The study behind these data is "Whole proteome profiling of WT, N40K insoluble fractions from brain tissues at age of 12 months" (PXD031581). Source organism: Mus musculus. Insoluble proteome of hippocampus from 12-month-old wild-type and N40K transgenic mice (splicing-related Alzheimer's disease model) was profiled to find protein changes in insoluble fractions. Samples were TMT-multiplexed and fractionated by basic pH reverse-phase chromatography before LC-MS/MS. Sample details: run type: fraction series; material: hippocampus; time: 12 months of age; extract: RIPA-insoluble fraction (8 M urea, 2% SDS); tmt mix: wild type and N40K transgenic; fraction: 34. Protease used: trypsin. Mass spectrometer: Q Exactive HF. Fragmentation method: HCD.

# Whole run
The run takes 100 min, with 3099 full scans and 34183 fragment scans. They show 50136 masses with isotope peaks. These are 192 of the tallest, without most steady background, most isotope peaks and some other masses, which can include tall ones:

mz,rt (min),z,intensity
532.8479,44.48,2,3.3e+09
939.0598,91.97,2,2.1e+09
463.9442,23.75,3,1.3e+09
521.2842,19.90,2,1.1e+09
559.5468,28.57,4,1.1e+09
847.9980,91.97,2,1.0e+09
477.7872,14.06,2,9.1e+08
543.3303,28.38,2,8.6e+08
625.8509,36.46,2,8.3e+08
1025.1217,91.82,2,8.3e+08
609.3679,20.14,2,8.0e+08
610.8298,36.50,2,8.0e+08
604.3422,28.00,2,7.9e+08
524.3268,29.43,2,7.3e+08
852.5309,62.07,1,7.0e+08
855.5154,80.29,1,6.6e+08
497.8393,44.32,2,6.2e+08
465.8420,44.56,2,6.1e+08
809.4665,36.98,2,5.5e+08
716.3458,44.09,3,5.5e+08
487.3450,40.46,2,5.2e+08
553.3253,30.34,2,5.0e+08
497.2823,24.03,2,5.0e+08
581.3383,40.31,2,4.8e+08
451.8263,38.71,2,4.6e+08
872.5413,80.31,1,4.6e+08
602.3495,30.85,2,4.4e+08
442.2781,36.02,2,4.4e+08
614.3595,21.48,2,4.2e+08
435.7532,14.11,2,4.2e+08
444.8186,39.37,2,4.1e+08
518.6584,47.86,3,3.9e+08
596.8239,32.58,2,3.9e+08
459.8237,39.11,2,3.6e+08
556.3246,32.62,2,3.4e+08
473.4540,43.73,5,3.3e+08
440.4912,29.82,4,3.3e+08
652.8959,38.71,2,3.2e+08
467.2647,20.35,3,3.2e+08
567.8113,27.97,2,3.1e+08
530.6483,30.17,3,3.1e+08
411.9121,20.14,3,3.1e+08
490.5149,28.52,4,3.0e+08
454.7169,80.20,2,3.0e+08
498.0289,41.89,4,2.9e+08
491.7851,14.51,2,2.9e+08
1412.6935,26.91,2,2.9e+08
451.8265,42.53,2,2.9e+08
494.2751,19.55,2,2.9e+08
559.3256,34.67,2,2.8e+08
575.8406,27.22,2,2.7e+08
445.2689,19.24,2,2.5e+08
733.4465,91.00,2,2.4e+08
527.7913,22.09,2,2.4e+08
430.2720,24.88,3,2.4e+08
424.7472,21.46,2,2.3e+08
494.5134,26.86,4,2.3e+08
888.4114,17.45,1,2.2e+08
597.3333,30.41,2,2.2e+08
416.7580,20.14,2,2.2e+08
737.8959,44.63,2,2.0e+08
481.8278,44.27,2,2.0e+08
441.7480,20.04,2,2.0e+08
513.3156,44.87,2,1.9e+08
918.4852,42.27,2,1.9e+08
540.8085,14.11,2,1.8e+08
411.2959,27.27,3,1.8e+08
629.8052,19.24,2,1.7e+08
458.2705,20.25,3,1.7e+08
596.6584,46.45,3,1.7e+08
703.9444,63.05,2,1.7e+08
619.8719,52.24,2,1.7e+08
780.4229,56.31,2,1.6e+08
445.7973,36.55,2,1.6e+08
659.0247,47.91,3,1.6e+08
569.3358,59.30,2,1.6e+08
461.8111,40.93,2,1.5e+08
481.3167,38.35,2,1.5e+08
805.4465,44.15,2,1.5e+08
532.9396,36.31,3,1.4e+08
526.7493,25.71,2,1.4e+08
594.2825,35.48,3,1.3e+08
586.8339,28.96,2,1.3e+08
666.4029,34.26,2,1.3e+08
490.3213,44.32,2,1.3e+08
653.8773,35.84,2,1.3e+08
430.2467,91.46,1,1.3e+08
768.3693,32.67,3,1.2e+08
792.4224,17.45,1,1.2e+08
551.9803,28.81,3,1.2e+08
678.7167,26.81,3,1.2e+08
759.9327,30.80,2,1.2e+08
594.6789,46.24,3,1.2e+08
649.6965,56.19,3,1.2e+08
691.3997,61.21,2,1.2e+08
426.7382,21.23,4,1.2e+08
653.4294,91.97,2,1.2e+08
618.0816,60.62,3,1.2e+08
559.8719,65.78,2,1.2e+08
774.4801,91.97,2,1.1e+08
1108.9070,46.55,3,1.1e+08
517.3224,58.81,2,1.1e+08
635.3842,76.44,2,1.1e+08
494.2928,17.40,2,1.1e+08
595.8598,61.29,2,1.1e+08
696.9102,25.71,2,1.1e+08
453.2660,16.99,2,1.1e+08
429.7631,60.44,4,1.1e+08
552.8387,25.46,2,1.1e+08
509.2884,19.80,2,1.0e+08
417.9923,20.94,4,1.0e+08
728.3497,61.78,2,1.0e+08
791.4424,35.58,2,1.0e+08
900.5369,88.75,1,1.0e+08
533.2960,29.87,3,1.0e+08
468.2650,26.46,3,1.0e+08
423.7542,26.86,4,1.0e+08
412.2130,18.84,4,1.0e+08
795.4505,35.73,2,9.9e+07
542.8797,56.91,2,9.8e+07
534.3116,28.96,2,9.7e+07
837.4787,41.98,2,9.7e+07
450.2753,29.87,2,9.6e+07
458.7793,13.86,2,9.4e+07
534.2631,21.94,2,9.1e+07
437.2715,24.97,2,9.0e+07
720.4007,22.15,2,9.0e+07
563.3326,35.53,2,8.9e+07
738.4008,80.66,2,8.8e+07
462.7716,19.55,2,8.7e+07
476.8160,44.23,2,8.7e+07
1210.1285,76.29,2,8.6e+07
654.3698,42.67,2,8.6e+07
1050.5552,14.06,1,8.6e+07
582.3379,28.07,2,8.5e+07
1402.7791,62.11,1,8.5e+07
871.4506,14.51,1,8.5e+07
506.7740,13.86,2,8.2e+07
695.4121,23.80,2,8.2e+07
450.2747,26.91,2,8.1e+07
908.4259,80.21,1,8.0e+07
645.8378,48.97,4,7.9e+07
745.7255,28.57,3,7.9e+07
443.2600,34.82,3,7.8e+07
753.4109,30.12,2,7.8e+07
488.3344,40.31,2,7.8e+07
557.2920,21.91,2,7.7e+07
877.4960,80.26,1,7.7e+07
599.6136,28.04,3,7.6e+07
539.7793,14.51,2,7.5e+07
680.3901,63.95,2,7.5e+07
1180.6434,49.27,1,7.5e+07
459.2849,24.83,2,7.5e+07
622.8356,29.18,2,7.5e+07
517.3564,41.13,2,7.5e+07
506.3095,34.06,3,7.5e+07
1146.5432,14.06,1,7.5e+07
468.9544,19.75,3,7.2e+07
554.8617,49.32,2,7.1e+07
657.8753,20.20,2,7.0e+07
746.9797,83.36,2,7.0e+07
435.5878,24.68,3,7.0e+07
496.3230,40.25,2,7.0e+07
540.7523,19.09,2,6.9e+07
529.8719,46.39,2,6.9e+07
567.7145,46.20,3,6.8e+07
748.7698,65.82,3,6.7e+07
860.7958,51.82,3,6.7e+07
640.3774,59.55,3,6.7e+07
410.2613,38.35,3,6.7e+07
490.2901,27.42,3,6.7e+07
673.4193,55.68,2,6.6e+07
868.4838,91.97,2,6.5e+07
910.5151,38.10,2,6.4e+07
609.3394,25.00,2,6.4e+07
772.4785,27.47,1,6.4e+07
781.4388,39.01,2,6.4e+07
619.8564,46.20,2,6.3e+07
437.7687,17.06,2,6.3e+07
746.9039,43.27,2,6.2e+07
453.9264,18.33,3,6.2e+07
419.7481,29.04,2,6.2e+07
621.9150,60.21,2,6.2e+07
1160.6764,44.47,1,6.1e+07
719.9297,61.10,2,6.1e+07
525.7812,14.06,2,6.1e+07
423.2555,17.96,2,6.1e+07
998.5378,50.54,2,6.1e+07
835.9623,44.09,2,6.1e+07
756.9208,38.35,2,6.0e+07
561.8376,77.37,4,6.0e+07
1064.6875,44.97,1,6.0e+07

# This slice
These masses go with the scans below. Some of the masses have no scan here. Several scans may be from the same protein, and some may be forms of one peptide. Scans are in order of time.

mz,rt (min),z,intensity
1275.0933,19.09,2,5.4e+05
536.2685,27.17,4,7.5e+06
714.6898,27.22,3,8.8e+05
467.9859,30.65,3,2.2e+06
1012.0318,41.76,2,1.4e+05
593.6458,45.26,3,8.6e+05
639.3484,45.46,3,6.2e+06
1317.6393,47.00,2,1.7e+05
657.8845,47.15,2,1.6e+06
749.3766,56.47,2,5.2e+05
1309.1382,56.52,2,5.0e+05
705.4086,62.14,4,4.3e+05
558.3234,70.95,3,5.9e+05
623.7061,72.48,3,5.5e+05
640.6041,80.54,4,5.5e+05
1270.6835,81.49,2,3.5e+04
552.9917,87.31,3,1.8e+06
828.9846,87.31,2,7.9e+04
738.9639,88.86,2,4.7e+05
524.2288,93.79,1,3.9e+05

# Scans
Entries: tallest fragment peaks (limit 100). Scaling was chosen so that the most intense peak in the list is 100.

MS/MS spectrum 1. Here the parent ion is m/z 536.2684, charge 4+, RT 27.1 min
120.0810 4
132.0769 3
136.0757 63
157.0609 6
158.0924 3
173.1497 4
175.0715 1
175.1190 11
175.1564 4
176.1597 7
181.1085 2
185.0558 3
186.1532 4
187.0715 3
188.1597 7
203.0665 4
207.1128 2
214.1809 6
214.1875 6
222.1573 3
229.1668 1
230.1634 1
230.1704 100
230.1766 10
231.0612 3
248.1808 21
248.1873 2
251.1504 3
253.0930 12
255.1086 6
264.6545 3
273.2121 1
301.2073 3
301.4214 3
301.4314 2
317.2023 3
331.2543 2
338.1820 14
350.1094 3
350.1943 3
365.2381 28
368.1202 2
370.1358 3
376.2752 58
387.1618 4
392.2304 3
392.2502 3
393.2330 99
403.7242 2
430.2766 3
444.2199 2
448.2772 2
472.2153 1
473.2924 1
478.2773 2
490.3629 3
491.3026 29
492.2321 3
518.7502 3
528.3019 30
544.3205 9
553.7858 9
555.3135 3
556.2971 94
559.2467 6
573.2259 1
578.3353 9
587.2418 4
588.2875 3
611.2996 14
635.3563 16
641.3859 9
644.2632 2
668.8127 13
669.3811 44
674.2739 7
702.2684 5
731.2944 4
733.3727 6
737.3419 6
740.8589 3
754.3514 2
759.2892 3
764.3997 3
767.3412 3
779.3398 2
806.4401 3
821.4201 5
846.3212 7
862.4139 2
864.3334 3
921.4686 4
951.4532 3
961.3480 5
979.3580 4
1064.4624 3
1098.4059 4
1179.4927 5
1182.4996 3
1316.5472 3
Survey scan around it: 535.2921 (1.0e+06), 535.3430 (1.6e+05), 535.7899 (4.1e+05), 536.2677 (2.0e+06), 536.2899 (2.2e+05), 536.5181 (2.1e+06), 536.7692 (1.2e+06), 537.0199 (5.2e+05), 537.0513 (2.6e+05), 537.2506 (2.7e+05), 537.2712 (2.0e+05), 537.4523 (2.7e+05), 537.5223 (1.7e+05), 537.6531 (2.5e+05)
Candidates, best first:
#1 [+229.1629]-YYLHDDREGEGSDK[+229.1629] | 0.99
Source protein: Thyroid hormone receptor-associated protein 3 (Thrap3, Q569Z6)
What each peak is: 136.0757 Y immonium, 175.0715 SD-CO internal, 185.0558 SD-H2O internal, 187.0715 EG internal, 203.0665 SD internal, 230.1704 cleaved tag, 231.0612 DD internal, 251.1504 LH internal, 253.0930 HD internal, 365.2381 a_1, 368.1202 HDD internal, 376.2752 y_1, 387.1618 DDR internal, 393.2330 b_1, 403.7242 b_4^2+, 472.2153 REGE internal, 473.2924 y_2-H2O, 491.3026 y_2, 518.7502 b_6^2+, 528.3019 a_2, 553.7858 y_8^2+, 556.2971 b_2, 578.3353 y_3, 588.2875 b_7-NH3^2+, 611.2996 y_9^2+, 635.3563 y_4, 641.3859 a_3, 668.8127 y_10^2+, 669.3811 b_3, 737.3419 y_11^2+, 754.3514 b_10^2+, 764.3997 y_5, 806.4401 b_4, 821.4201 y_6, 921.4686 b_5

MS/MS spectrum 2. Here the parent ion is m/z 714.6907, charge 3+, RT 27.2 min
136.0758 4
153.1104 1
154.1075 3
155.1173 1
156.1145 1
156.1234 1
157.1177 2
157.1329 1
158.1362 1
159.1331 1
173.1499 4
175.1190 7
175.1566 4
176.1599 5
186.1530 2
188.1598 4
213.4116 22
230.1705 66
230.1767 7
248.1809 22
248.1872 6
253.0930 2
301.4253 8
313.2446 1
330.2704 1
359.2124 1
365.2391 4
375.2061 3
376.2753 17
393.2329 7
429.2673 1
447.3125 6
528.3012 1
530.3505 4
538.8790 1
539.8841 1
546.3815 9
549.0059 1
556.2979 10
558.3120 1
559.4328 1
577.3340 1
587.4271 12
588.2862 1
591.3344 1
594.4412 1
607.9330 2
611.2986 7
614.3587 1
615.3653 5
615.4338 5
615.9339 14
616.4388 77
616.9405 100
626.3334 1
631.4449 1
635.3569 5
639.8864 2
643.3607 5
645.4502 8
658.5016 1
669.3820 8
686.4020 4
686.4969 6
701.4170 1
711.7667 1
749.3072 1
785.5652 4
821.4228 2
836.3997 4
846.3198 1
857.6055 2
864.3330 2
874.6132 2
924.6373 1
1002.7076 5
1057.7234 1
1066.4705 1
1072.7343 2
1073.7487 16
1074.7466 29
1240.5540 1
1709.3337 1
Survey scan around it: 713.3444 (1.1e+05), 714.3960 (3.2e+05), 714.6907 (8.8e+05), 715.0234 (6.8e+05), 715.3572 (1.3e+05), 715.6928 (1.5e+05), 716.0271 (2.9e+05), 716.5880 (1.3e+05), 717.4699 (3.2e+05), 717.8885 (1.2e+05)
Same neutral mass as scan 1, in a different charge state and at about the same time. Recurring here: that scan's b_1, b_2, b_3, y_1, y_4, y_6 and y_9^2+.
Candidates, best first:
#1 [+229.1629]-YYLHDDREGEGSDK[+229.1629] | 0.90
Source protein: Thyroid hormone receptor-associated protein 3 (Thrap3, Q569Z6)
What each peak is: 136.0758 Y immonium, 230.1705 cleaved tag, 365.2391 a_1, 376.2753 y_1, 393.2329 b_1, 528.3012 a_2, 556.2979 b_2, 588.2862 b_7-NH3^2+, 611.2986 y_9^2+, 635.3569 y_4, 669.3820 b_3, 821.4228 y_6

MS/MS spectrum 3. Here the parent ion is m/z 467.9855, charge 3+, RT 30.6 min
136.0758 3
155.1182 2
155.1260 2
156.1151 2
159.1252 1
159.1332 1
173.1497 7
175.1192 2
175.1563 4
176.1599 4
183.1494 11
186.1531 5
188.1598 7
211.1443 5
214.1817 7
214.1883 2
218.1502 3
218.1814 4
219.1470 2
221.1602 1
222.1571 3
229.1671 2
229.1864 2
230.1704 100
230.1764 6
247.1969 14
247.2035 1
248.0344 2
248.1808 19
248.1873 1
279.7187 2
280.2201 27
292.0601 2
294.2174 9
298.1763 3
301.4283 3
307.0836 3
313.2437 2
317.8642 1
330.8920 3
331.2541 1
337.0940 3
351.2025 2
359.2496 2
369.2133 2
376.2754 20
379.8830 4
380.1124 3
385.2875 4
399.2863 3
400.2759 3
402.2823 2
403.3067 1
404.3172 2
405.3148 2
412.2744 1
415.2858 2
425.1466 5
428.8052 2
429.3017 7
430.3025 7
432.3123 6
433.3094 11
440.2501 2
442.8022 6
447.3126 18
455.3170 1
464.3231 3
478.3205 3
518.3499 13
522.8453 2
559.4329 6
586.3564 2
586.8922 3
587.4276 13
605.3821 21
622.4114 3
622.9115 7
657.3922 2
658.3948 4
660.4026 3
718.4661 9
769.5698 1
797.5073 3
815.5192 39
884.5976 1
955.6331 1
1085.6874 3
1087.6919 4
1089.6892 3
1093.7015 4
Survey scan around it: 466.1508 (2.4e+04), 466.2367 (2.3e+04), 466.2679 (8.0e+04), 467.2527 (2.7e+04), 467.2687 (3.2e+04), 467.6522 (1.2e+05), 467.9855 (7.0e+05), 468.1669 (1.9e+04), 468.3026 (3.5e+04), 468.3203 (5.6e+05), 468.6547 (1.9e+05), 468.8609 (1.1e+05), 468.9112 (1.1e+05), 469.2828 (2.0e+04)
Candidates, best first:
#1 [+229.1629]-K[+229.1629]PLSAAK[+229.1629] | 0.99
Source protein: Sorbin and SH3 domain-containing protein 1 (Sorbs1, Q62417)
What each peak is: 230.1704 cleaved tag, 294.2174 b_1^2+, 298.1763 PLS internal, 359.2496 y_1-NH3, 369.2133 PLSA internal, 376.2754 y_1, 399.2863 b_3^2+, 429.3017 y_2-H2O, 440.2501 PLSAA internal, 442.8022 b_4^2+, 447.3126 y_2, 478.3205 b_5^2+, 518.3499 y_3, 559.4329 a_1, 587.4276 b_1, 605.3821 y_4, 718.4661 y_5, 769.5698 a_3, 797.5073 y_6-H2O, 815.5192 y_6, 884.5976 b_4, 955.6331 b_5

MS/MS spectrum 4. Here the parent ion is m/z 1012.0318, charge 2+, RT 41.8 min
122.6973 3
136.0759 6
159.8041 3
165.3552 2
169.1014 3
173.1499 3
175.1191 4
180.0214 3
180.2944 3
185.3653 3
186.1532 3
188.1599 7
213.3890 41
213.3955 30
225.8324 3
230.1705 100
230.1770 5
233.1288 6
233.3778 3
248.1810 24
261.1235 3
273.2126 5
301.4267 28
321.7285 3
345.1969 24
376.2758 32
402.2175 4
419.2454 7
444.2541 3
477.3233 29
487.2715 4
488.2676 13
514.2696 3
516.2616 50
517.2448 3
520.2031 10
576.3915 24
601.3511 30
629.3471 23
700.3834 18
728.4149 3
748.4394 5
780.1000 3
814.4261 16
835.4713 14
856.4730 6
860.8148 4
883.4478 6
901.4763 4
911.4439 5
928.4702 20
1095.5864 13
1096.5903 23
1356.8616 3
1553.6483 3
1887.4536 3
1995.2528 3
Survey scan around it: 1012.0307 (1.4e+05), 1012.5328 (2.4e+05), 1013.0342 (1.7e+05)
Candidates, best first:
#1 [+229.1629]-DGNLANNPYSGDVTK[+229.1629] | 0.99
Source protein: Ubiquitin-associated protein 2 (Ubap2, Q91VX2)
What each peak is: 136.0759 Y immonium, 230.1705 cleaved tag, 233.1288 PY-CO internal, 261.1235 PY internal, 345.1969 b_1, 376.2758 y_1, 402.2175 b_2, 477.3233 y_2, 488.2676 a_3, 516.2616 b_3, 520.2031 PYSGD internal, 576.3915 y_3, 601.3511 a_4, 629.3471 b_4, 700.3834 b_5, 748.4394 y_5, 814.4261 b_6, 835.4713 y_6, 911.4439 b_7-NH3, 928.4702 b_7, 1095.5864 y_8

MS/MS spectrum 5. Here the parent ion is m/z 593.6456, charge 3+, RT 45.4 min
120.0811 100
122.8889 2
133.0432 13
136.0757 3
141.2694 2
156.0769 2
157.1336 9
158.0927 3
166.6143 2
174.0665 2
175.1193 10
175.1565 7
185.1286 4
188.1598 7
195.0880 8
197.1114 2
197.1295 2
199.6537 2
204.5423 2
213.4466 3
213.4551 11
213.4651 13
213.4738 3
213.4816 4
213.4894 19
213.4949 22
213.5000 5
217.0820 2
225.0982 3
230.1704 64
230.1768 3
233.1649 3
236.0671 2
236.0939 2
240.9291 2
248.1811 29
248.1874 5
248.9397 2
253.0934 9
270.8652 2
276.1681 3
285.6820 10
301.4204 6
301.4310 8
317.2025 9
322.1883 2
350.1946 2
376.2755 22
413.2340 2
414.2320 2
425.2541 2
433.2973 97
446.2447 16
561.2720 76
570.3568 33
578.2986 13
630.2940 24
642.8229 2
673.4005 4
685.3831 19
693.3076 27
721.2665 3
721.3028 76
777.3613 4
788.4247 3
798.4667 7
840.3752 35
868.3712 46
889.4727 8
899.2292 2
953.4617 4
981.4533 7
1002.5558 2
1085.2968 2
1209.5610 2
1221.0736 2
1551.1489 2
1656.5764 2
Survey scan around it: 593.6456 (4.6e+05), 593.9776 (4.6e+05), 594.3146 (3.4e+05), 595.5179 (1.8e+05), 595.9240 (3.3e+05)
Candidates, best first:
#1 [+229.1629]-SEDC[+57.0215]FILDHGK[+229.1629] | 0.99
Source protein: Gelsolin (GSN, Q3SX14, Bos taurus), a common contaminant
What each peak is: 120.0811 F immonium, 133.0432 C(cam) immonium, 195.0880 HG internal, 225.0982 DH-CO internal, 230.1704 cleaved tag, 253.0934 DH internal, 285.6820 y_3^2+, 317.2025 b_1, 376.2755 y_1, 433.2973 y_2, 446.2447 b_2, 561.2720 b_3, 570.3568 y_3, 685.3831 y_4, 693.3076 a_4, 721.3028 b_4, 798.4667 y_5, 840.3752 a_5, 868.3712 b_5, 953.4617 a_6, 981.4533 b_6, 1209.5610 b_8

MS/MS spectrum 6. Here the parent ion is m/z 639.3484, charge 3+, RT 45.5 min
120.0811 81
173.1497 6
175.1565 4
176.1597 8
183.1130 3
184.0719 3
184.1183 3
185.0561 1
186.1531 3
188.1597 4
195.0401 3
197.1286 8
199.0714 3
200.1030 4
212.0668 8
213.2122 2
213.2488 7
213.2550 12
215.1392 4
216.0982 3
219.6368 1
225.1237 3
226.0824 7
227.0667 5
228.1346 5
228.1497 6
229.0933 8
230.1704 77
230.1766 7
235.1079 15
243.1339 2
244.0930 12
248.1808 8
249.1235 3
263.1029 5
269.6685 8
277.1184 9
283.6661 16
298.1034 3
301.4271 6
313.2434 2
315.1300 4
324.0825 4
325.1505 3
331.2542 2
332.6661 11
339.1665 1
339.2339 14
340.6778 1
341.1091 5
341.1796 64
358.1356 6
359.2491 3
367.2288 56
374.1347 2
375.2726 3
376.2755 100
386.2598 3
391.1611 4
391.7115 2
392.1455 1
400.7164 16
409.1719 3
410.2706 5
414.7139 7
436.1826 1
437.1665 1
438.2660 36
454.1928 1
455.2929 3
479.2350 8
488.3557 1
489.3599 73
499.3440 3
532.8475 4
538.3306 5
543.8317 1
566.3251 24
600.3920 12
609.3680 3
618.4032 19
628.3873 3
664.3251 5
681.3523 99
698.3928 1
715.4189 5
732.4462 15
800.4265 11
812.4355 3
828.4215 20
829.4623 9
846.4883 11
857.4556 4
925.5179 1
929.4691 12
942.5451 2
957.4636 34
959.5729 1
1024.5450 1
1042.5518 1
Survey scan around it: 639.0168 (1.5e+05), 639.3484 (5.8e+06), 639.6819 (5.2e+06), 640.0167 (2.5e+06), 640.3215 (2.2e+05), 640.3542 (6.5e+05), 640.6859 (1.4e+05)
Candidates, best first:
#1 [+229.1629]-HAQDFELNNELK[+229.1629] | 0.99
Source protein: Ras-specific guanine nucleotide-releasing factor 2 (Rasgrf2, P70392)
What each peak is: 120.0811 F immonium, 184.1183 b_1^2+, 200.1030 AQ internal, 215.1392 EL-CO internal, 216.0982 QD-CO internal, 219.6368 b_2^2+, 225.1237 EL-H2O internal, 228.1346 LN internal, 229.0933 NN internal, 230.1704 cleaved tag, 235.1079 DF-CO internal, 243.1339 EL internal, 244.0930 QD internal, 249.1235 FE-CO internal, 263.1029 DF internal, 277.1184 FE internal, 283.6661 b_3^2+, 315.1300 AQD internal, 332.6661 b_4-NH3^2+, 339.2339 a_1, 341.1796 b_4^2+, 358.1356 NNE internal, 359.2491 y_1-NH3, 367.2288 b_1, 374.1347 DFE-H2O internal, 376.2755 y_1, 391.1611 QDF internal, 392.1455 DFE internal, 410.2706 a_2, 414.7139 b_5^2+, 438.2660 b_2, 479.2350 b_6^2+, 489.3599 y_2, 538.3306 a_3, 566.3251 b_3, 600.3920 y_3-H2O, 618.4032 y_3, 664.3251 b_4-NH3, 681.3523 b_4, 715.4189 y_4-NH3, 732.4462 y_4, 800.4265 a_5, 828.4215 b_5, 829.4623 y_5-NH3, 846.4883 y_5, 929.4691 a_6, 942.5451 y_6-NH3, 957.4636 b_6, 959.5729 y_6

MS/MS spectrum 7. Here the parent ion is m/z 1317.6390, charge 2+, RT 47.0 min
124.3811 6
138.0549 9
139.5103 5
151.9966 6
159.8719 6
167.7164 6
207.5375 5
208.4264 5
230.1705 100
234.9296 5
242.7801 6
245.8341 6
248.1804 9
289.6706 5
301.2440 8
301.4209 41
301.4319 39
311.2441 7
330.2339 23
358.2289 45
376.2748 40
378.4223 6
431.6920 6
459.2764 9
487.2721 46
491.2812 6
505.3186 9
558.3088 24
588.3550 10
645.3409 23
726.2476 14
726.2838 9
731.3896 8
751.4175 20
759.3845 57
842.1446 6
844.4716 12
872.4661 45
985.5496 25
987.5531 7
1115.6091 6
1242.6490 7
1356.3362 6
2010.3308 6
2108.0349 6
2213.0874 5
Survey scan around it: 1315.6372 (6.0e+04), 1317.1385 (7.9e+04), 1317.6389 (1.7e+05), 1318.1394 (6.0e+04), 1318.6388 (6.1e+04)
Candidates, best first:
#1 [+229.1629]-QEASNLLQESNC[+57.0215]SQYM[+15.9949]EK[+229.1629] isolated at M+1 | 0.98
Source protein: Cullin-2 (Cul2, Q9D4H8)
What each peak is: 230.1705 cleaved tag, 330.2339 a_1, 358.2289 b_1, 376.2748 y_1, 459.2764 a_2, 487.2721 b_2, 505.3186 y_2, 558.3088 b_3, 588.3550 y_3-CH4SO, 645.3409 b_4, 731.3896 a_5, 751.4175 y_4-CH4SO, 759.3845 b_5, 844.4716 a_6, 872.4661 b_6, 985.5496 b_7, 1242.6490 b_9

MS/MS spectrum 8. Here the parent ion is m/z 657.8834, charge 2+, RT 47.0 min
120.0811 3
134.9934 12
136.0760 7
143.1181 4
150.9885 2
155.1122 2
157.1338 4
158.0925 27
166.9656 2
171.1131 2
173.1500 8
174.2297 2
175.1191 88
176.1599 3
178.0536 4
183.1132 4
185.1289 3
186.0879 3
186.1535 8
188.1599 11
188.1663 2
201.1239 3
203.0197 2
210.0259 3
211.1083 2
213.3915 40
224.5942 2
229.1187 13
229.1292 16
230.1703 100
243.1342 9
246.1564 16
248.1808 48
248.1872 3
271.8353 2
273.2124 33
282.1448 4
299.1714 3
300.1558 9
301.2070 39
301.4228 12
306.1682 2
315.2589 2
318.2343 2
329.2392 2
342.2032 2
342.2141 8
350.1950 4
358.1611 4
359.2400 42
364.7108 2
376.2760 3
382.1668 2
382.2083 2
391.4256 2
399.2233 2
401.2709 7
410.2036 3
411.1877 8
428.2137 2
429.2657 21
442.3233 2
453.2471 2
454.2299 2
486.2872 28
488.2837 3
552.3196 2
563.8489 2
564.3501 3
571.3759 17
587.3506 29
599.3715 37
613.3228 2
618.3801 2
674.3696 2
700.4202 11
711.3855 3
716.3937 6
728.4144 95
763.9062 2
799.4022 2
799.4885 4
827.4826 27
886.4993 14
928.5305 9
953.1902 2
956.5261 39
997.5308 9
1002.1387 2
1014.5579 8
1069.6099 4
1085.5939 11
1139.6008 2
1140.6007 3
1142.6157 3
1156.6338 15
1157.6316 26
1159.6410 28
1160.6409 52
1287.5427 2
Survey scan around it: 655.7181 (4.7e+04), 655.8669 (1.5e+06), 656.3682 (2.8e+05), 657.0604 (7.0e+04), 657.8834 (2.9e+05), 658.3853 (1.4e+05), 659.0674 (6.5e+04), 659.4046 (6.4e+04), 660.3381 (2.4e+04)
Candidates, best first:
#1 [+229.1629]-AQGLEVELAR | 0.99
Source protein: Rootletin (Crocc, Q8CJ40)
What each peak is: 143.1181 GL-CO internal, 157.1338 LA-CO internal, 158.0925 y_1-NH3, 171.1131 GL internal, 175.1191 y_1, 185.1289 LA internal, 186.0879 QG internal, 201.1239 EV-CO internal, 211.1083 EV-H2O internal, 229.1187 EV internal, 229.1292 y_2-NH3, 230.1703 cleaved tag, 243.1342 LE internal, 246.1564 y_2, 273.2124 a_1, 282.1448 GLE-H2O internal, 299.1714 QGL internal, 300.1558 GLE internal, 301.2070 b_1, 342.2032 LEV internal, 342.2141 y_3-NH3, 358.1611 EVE internal, 359.2400 y_3, 399.2233 GLEV internal, 401.2709 a_2, 428.2137 QGLE internal, 429.2657 b_2, 486.2872 b_3, 488.2837 y_4, 571.3759 a_4, 587.3506 y_5, 599.3715 b_4, 700.4202 a_5, 711.3855 b_5-NH3, 716.3937 y_6, 728.4144 b_5, 799.4885 a_6, 827.4826 b_6, 886.4993 y_8, 928.5305 a_7, 956.5261 b_7, 997.5308 y_9-NH3, 1014.5579 y_9, 1069.6099 b_8

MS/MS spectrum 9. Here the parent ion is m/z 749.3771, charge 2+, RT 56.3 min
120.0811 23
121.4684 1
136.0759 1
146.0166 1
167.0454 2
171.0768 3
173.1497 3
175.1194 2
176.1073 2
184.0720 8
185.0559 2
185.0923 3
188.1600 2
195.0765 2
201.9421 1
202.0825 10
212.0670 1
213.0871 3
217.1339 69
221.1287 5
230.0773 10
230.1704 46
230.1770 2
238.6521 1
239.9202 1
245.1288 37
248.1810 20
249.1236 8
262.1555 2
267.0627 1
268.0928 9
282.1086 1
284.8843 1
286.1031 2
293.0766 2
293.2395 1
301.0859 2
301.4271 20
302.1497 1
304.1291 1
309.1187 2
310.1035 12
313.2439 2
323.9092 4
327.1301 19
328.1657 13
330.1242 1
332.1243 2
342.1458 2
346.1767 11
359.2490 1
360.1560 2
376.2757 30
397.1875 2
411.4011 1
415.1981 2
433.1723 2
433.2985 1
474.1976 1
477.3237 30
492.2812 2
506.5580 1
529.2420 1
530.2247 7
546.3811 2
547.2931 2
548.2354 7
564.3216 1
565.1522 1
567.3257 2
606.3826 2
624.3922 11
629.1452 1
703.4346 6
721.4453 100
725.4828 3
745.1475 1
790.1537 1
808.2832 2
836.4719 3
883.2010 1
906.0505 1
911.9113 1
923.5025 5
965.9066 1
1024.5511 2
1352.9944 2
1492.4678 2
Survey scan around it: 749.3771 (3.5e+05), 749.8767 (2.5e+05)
Candidates, best first:
#1 NDPFTSDPFTK[+229.1629] | 0.99
Source protein: Epidermal growth factor receptor substrate 15-like 1 (Eps15l1, Q60902)
What each peak is: 120.0811 F immonium, 185.0923 DP-CO internal, 202.0825 a_2, 212.0670 b_2-H2O, 213.0871 DP internal, 217.1339 PF-CO internal, 221.1287 FT-CO internal, 230.0773 b_2, 230.1704 cleaved tag, 245.1288 PF internal, 249.1236 FT internal, 309.1187 b_3-H2O, 310.1035 b_3-NH3, 327.1301 b_3, 328.1657 PFT-H2O internal, 346.1767 PFT internal, 359.2490 y_1-NH3, 360.1560 DPF internal, 376.2757 y_1, 474.1976 b_4, 477.3237 y_2, 548.2354 PFTSD internal, 606.3826 y_3-H2O, 624.3922 y_3, 703.4346 y_4-H2O, 721.4453 y_4, 836.4719 y_5, 923.5025 y_6, 1024.5511 y_7

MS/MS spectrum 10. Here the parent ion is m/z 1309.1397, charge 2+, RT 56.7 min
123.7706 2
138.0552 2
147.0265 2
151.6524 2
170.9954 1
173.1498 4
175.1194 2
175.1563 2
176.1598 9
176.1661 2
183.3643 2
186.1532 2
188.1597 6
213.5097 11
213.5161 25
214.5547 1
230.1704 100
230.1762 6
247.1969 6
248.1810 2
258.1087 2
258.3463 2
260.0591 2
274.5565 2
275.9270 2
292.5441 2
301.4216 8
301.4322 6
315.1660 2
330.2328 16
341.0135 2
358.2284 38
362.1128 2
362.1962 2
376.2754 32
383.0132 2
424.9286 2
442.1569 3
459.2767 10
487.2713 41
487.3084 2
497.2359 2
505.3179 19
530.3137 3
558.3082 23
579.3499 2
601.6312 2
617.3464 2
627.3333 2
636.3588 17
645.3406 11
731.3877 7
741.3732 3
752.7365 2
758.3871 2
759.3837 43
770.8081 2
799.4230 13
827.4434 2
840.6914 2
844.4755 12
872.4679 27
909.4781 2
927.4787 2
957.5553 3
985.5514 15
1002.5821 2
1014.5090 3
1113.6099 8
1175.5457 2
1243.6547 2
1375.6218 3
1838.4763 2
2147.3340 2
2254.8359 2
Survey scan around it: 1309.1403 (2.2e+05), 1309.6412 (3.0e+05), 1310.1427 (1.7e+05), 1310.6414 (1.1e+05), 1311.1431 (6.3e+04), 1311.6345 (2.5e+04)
Candidates, best first:
#1 [+229.1629]-QEASNLLQESNC[+57.0215]SQYMEK[+229.1629] | 0.99
Source protein: Cullin-2 (Cul2, Q9D4H8)
What each peak is: 230.1704 cleaved tag, 258.1087 QE internal, 315.1660 SNL internal, 330.2328 a_1, 358.2284 b_1, 362.1128 SNC[+57.0215] internal, 376.2754 y_1, 459.2767 a_2, 487.2713 b_2, 487.3084 y_2-H2O, 505.3179 y_2, 530.3137 a_3, 558.3082 b_3, 617.3464 a_4, 627.3333 b_4-H2O, 636.3588 y_3, 645.3406 b_4, 731.3877 a_5, 741.3732 b_5-H2O, 759.3837 b_5, 799.4230 y_4, 844.4755 a_6, 872.4679 b_6, 909.4781 y_5-H2O, 927.4787 y_5, 957.5553 a_7, 985.5514 b_7, 1014.5090 y_6, 1113.6099 b_8, 1375.6218 y_9

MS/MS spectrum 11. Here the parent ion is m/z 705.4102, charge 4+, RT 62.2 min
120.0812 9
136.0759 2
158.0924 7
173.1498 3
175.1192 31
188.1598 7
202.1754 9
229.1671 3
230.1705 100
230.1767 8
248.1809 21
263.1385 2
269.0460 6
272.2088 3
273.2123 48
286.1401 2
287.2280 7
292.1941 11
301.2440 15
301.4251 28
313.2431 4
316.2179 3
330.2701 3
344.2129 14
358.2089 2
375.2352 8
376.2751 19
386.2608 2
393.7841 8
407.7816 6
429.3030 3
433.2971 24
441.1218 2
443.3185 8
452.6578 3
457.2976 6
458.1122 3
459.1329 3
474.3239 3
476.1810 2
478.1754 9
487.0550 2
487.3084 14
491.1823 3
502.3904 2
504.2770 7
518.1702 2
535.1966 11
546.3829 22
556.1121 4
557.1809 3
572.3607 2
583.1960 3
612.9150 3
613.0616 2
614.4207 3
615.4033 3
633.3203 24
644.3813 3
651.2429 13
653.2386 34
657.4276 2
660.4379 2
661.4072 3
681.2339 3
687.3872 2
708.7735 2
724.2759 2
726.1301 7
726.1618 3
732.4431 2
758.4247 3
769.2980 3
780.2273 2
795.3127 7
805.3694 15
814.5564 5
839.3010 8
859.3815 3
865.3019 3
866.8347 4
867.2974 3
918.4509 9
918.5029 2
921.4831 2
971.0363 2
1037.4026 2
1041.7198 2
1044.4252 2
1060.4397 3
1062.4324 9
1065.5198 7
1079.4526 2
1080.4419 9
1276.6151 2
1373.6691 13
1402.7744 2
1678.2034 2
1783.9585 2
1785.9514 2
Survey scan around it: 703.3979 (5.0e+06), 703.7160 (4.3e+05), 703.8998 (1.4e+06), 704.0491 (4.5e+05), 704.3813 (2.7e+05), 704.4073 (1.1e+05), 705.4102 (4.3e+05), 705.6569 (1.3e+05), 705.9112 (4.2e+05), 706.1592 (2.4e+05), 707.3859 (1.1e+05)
Candidates, best first:
#1 [+229.1629]-NLK[+229.1629]PIK[+229.1629]PM[+15.9949]QFLGDEETVR | 0.99
Source protein: Phosphoglycerate mutase 1 (Pgam1, Q9DBJ1)
What each peak is: 120.0812 F immonium, 158.0924 y_1-NH3, 175.1192 y_1, 230.1705 cleaved tag, 286.1401 LGD internal, 316.2179 a_1, 344.2129 b_1, 358.2089 y_3-NH3, 375.2352 y_3, 407.7816 b_3^2+, 429.3030 a_2, 457.2976 b_2, 504.2770 y_4, 633.3203 y_5, 805.3694 y_7, 814.5564 b_3, 918.4509 y_8, 1065.5198 y_9, 1276.6151 y_11-CH4SO, 1373.6691 y_12-CH4SO

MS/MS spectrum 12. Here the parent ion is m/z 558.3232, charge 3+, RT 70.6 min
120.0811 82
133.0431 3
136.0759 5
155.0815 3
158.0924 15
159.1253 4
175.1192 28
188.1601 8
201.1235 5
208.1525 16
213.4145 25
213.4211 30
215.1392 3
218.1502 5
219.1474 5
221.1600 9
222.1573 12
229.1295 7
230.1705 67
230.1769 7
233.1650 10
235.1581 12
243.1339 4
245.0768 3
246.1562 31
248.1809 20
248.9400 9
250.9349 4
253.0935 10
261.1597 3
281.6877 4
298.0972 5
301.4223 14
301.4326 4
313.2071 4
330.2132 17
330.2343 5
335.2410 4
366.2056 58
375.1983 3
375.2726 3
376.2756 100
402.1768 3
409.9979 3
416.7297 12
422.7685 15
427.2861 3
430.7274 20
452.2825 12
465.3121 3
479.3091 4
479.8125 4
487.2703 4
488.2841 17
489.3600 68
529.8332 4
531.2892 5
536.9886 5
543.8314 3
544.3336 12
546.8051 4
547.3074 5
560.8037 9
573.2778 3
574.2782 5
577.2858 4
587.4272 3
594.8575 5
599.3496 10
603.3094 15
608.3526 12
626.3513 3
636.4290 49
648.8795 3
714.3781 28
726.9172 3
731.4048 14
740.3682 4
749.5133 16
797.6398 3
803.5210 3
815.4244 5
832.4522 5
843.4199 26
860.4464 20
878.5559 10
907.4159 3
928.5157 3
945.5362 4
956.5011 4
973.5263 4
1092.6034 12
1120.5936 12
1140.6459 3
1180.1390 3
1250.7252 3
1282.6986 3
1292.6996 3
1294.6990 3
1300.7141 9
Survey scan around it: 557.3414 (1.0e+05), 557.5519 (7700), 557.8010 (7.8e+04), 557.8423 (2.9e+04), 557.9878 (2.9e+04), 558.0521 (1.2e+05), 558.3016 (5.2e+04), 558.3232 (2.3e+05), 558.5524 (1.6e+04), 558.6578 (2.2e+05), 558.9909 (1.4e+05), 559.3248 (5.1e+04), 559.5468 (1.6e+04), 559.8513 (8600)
Candidates, best first:
#1 [+229.1629]-M[+15.9949]RFDEIFLK[+229.1629] | 0.99
Source protein: Epidermal growth factor receptor substrate 15-like 1 (Eps15l1, Q60902)
What each peak is: 120.0811 F immonium, 230.1705 cleaved tag, 376.2756 y_1, 488.2841 y_6-H2O^2+, 489.3600 y_2, 536.9886 p-CH4SO^3+, 636.4290 y_3, 648.8795 y_8^2+, 731.4048 b_4-CH4SO, 749.5133 y_4, 860.4464 b_5-CH4SO, 878.5559 y_5, 907.4159 b_5-NH3, 973.5263 b_6-CH4SO, 1120.5936 b_7-CH4SO, 1140.6459 y_7

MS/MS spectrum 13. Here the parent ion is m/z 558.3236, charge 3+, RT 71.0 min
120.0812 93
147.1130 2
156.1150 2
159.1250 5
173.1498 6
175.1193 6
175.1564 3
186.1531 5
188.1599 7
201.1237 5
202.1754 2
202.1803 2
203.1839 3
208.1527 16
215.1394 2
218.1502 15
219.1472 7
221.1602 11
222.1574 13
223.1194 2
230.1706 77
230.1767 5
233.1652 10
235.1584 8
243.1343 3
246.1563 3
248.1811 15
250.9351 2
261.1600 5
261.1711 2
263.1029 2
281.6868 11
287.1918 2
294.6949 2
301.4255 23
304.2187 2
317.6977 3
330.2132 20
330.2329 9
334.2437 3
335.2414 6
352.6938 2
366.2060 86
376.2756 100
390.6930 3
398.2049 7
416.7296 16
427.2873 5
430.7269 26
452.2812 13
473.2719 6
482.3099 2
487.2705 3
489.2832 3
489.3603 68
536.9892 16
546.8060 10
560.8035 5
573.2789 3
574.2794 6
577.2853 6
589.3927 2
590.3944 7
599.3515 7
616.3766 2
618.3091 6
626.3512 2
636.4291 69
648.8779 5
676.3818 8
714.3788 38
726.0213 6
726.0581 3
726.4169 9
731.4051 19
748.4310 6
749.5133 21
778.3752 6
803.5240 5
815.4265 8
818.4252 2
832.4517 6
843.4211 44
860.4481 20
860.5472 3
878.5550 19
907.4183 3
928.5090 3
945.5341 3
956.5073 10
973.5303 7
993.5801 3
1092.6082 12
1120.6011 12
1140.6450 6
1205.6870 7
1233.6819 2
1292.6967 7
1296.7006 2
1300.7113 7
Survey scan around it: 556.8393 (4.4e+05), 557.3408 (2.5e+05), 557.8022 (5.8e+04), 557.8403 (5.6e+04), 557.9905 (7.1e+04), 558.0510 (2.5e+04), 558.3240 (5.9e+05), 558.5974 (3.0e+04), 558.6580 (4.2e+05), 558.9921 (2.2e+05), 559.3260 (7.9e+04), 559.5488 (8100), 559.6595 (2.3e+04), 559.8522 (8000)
Same precursor as scan 12 and at about the same time. The peaks in common include scan 12's y_1, y_2, y_3, y_4, y_5, y_7 and y_8^2+.
Candidates, best first:
#1 [+229.1629]-M[+15.9949]RFDEIFLK[+229.1629] | 0.99
Source protein: Epidermal growth factor receptor substrate 15-like 1 (Eps15l1, Q60902)
What each peak is: 120.0812 F immonium, 230.1706 cleaved tag, 376.2756 y_1, 398.2049 b_4^2+, 489.3603 y_2, 536.9892 p-CH4SO^3+, 616.3766 b_3-CH4SO, 636.4291 y_3, 648.8779 y_8^2+, 731.4051 b_4-CH4SO, 749.5133 y_4, 778.3752 b_4-NH3, 860.4481 b_5-CH4SO, 860.5472 y_5-H2O, 878.5550 y_5, 907.4183 b_5-NH3, 973.5303 b_6-CH4SO, 993.5801 y_6, 1120.6011 b_7-CH4SO, 1140.6450 y_7, 1233.6819 b_8-CH4SO

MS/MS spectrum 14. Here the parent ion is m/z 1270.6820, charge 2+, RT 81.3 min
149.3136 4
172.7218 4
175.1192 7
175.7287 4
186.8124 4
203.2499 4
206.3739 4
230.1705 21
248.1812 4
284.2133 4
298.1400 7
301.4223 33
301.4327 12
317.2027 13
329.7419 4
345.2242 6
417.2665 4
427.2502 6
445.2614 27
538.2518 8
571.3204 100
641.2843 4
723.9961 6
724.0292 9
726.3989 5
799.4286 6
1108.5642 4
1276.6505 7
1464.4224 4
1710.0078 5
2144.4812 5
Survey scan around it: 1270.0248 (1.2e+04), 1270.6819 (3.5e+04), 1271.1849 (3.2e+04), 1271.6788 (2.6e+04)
Candidates, best first:
#1 [+229.1629]-SQPPSPGLIASPAPPDLDPEAVR | 0.90
Source protein: Rootletin (Crocc, Q8CJ40)
What each peak is: 175.1192 y_1, 230.1705 cleaved tag, 298.1400 PEA internal, 317.2027 b_1, 345.2242 y_3, 417.2665 a_2, 427.2502 b_2-H2O, 445.2614 b_2, 538.2518 PPDLD internal, 571.3204 y_5, 726.3989 b_5, 799.4286 y_7, 1108.5642 y_10, 1276.6505 y_12

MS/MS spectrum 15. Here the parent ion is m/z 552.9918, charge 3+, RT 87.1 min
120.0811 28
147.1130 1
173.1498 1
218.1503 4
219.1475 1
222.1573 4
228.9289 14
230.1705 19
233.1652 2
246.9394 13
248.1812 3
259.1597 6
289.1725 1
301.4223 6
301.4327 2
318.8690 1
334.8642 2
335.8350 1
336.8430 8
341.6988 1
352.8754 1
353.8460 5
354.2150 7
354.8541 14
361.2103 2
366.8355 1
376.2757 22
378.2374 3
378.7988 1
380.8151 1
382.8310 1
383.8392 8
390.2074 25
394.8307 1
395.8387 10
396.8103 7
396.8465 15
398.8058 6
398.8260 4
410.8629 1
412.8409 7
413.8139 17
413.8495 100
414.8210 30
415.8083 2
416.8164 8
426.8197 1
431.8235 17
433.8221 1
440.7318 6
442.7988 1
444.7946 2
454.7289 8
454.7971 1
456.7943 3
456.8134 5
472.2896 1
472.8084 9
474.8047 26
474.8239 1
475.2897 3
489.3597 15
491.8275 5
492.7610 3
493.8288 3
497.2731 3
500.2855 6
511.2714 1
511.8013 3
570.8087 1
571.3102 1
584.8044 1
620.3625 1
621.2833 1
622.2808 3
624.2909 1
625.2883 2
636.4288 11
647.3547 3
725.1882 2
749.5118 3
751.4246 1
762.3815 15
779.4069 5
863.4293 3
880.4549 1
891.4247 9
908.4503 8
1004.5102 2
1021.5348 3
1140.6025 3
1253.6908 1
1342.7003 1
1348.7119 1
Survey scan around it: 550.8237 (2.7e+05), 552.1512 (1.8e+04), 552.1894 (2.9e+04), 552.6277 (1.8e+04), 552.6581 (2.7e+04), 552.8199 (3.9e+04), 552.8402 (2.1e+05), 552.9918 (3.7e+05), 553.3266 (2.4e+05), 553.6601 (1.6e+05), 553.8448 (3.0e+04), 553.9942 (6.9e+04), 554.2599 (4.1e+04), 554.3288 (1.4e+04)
Against scan 12, the neutral mass is about 15.99 Da lighter. The peaks in common include that scan's y_1, y_2, y_3 and y_4.
Candidates, best first:
#1 [+229.1629]-MRFDEIFLK[+229.1629] | 0.99
Source protein: Epidermal growth factor receptor substrate 15-like 1 (Eps15l1, Q60902)
What each peak is: 120.0811 F immonium, 230.1705 cleaved tag, 259.1597 b_2^2+, 361.2103 b_1, 376.2757 y_1, 390.2074 b_4^2+, 454.7289 b_5^2+, 489.3597 y_2, 500.2855 b_2-NH3, 511.2714 b_6^2+, 584.8044 b_7^2+, 636.4288 y_3, 647.3547 b_3-NH3, 749.5118 y_4, 762.3815 b_4-NH3, 779.4069 b_4, 880.4549 a_5, 891.4247 b_5-NH3, 908.4503 b_5, 1004.5102 b_6-NH3, 1021.5348 b_6

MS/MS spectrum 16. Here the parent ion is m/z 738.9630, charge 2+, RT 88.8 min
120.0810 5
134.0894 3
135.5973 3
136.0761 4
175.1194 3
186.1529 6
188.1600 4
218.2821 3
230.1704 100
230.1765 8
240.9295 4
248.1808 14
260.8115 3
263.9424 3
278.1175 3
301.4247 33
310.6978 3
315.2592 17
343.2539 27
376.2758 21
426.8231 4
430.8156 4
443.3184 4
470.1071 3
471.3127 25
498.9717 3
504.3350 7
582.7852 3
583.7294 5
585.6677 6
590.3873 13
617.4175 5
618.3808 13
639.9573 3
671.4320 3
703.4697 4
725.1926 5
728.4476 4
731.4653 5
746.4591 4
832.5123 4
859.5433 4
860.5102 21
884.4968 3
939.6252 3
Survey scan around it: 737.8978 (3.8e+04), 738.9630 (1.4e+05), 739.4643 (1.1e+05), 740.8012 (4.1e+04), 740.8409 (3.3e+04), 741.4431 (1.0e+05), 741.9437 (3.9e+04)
Candidates, best first:
#1 [+229.1629]-LQFLELQK[+229.1629] | 0.99
Source protein: RAD50-interacting protein 1 (Rint1, Q8BZ36)
What each peak is: 120.0810 F immonium, 230.1704 cleaved tag, 315.2592 a_1, 343.2539 b_1, 376.2758 y_1, 443.3184 a_2, 471.3127 b_2, 504.3350 y_2, 590.3873 a_3, 617.4175 y_3, 618.3808 b_3, 703.4697 a_4, 728.4476 y_4-H2O, 731.4653 b_4, 746.4591 y_4, 832.5123 a_5, 859.5433 y_5, 860.5102 b_5

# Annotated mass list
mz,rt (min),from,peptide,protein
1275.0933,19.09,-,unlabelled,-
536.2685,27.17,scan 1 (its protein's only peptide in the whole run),[+229.1629]-YYLHDDREGEGSDK[+229.1629],Thrap3 (rests on one peptide)
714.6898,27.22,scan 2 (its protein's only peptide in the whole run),[+229.1629]-YYLHDDREGEGSDK[+229.1629],Thrap3 (rests on one peptide)
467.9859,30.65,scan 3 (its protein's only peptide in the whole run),[+229.1629]-K[+229.1629]PLSAAK[+229.1629],Sorbs1 (rests on one peptide)
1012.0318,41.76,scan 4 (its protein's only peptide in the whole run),[+229.1629]-DGNLANNPYSGDVTK[+229.1629],Ubap2 (rests on one peptide)
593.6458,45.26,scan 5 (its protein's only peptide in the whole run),[+229.1629]-SEDC[+57.0215]FILDHGK[+229.1629],"GSN of Bos taurus, a contaminant (rests on one peptide)"
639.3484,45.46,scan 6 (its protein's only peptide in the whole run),[+229.1629]-HAQDFELNNELK[+229.1629],Rasgrf2 (rests on one peptide)
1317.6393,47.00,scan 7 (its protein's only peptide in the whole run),[+229.1629]-QEASNLLQESNC[+57.0215]SQYM[+15.9949]EK[+229.1629] isolated at M+1,Cul2 (rests on one peptide)
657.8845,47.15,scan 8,[+229.1629]-AQGLEVELAR,Crocc
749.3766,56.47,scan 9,NDPFTSDPFTK[+229.1629],Eps15l1
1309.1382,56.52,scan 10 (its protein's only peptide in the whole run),[+229.1629]-QEASNLLQESNC[+57.0215]SQYMEK[+229.1629],Cul2 (rests on one peptide)
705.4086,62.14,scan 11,[+229.1629]-NLK[+229.1629]PIK[+229.1629]PM[+15.9949]QFLGDEETVR,Pgam1
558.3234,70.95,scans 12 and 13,[+229.1629]-M[+15.9949]RFDEIFLK[+229.1629],Eps15l1
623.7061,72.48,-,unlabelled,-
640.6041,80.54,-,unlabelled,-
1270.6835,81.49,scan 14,[+229.1629]-SQPPSPGLIASPAPPDLDPEAVR,Crocc
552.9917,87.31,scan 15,[+229.1629]-MRFDEIFLK[+229.1629],Eps15l1
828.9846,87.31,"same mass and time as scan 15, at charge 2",[+229.1629]-MRFDEIFLK[+229.1629],Eps15l1
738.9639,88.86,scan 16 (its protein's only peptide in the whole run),[+229.1629]-LQFLELQK[+229.1629],Rint1 (rests on one peptide)
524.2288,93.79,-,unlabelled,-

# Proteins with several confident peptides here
- Scans 8 and 14: 2 peptides of Rootletin (Crocc, Q8CJ40). These scans cover residues 1413-1422 and 1479-1501 of its 2009 residues.
- Scans 9, 12, 13 and 15: 2 peptides of Epidermal growth factor receptor substrate 15-like 1 (Eps15l1, Q60902). These scans cover residues 275-283 and 682-692 of its 907 residues.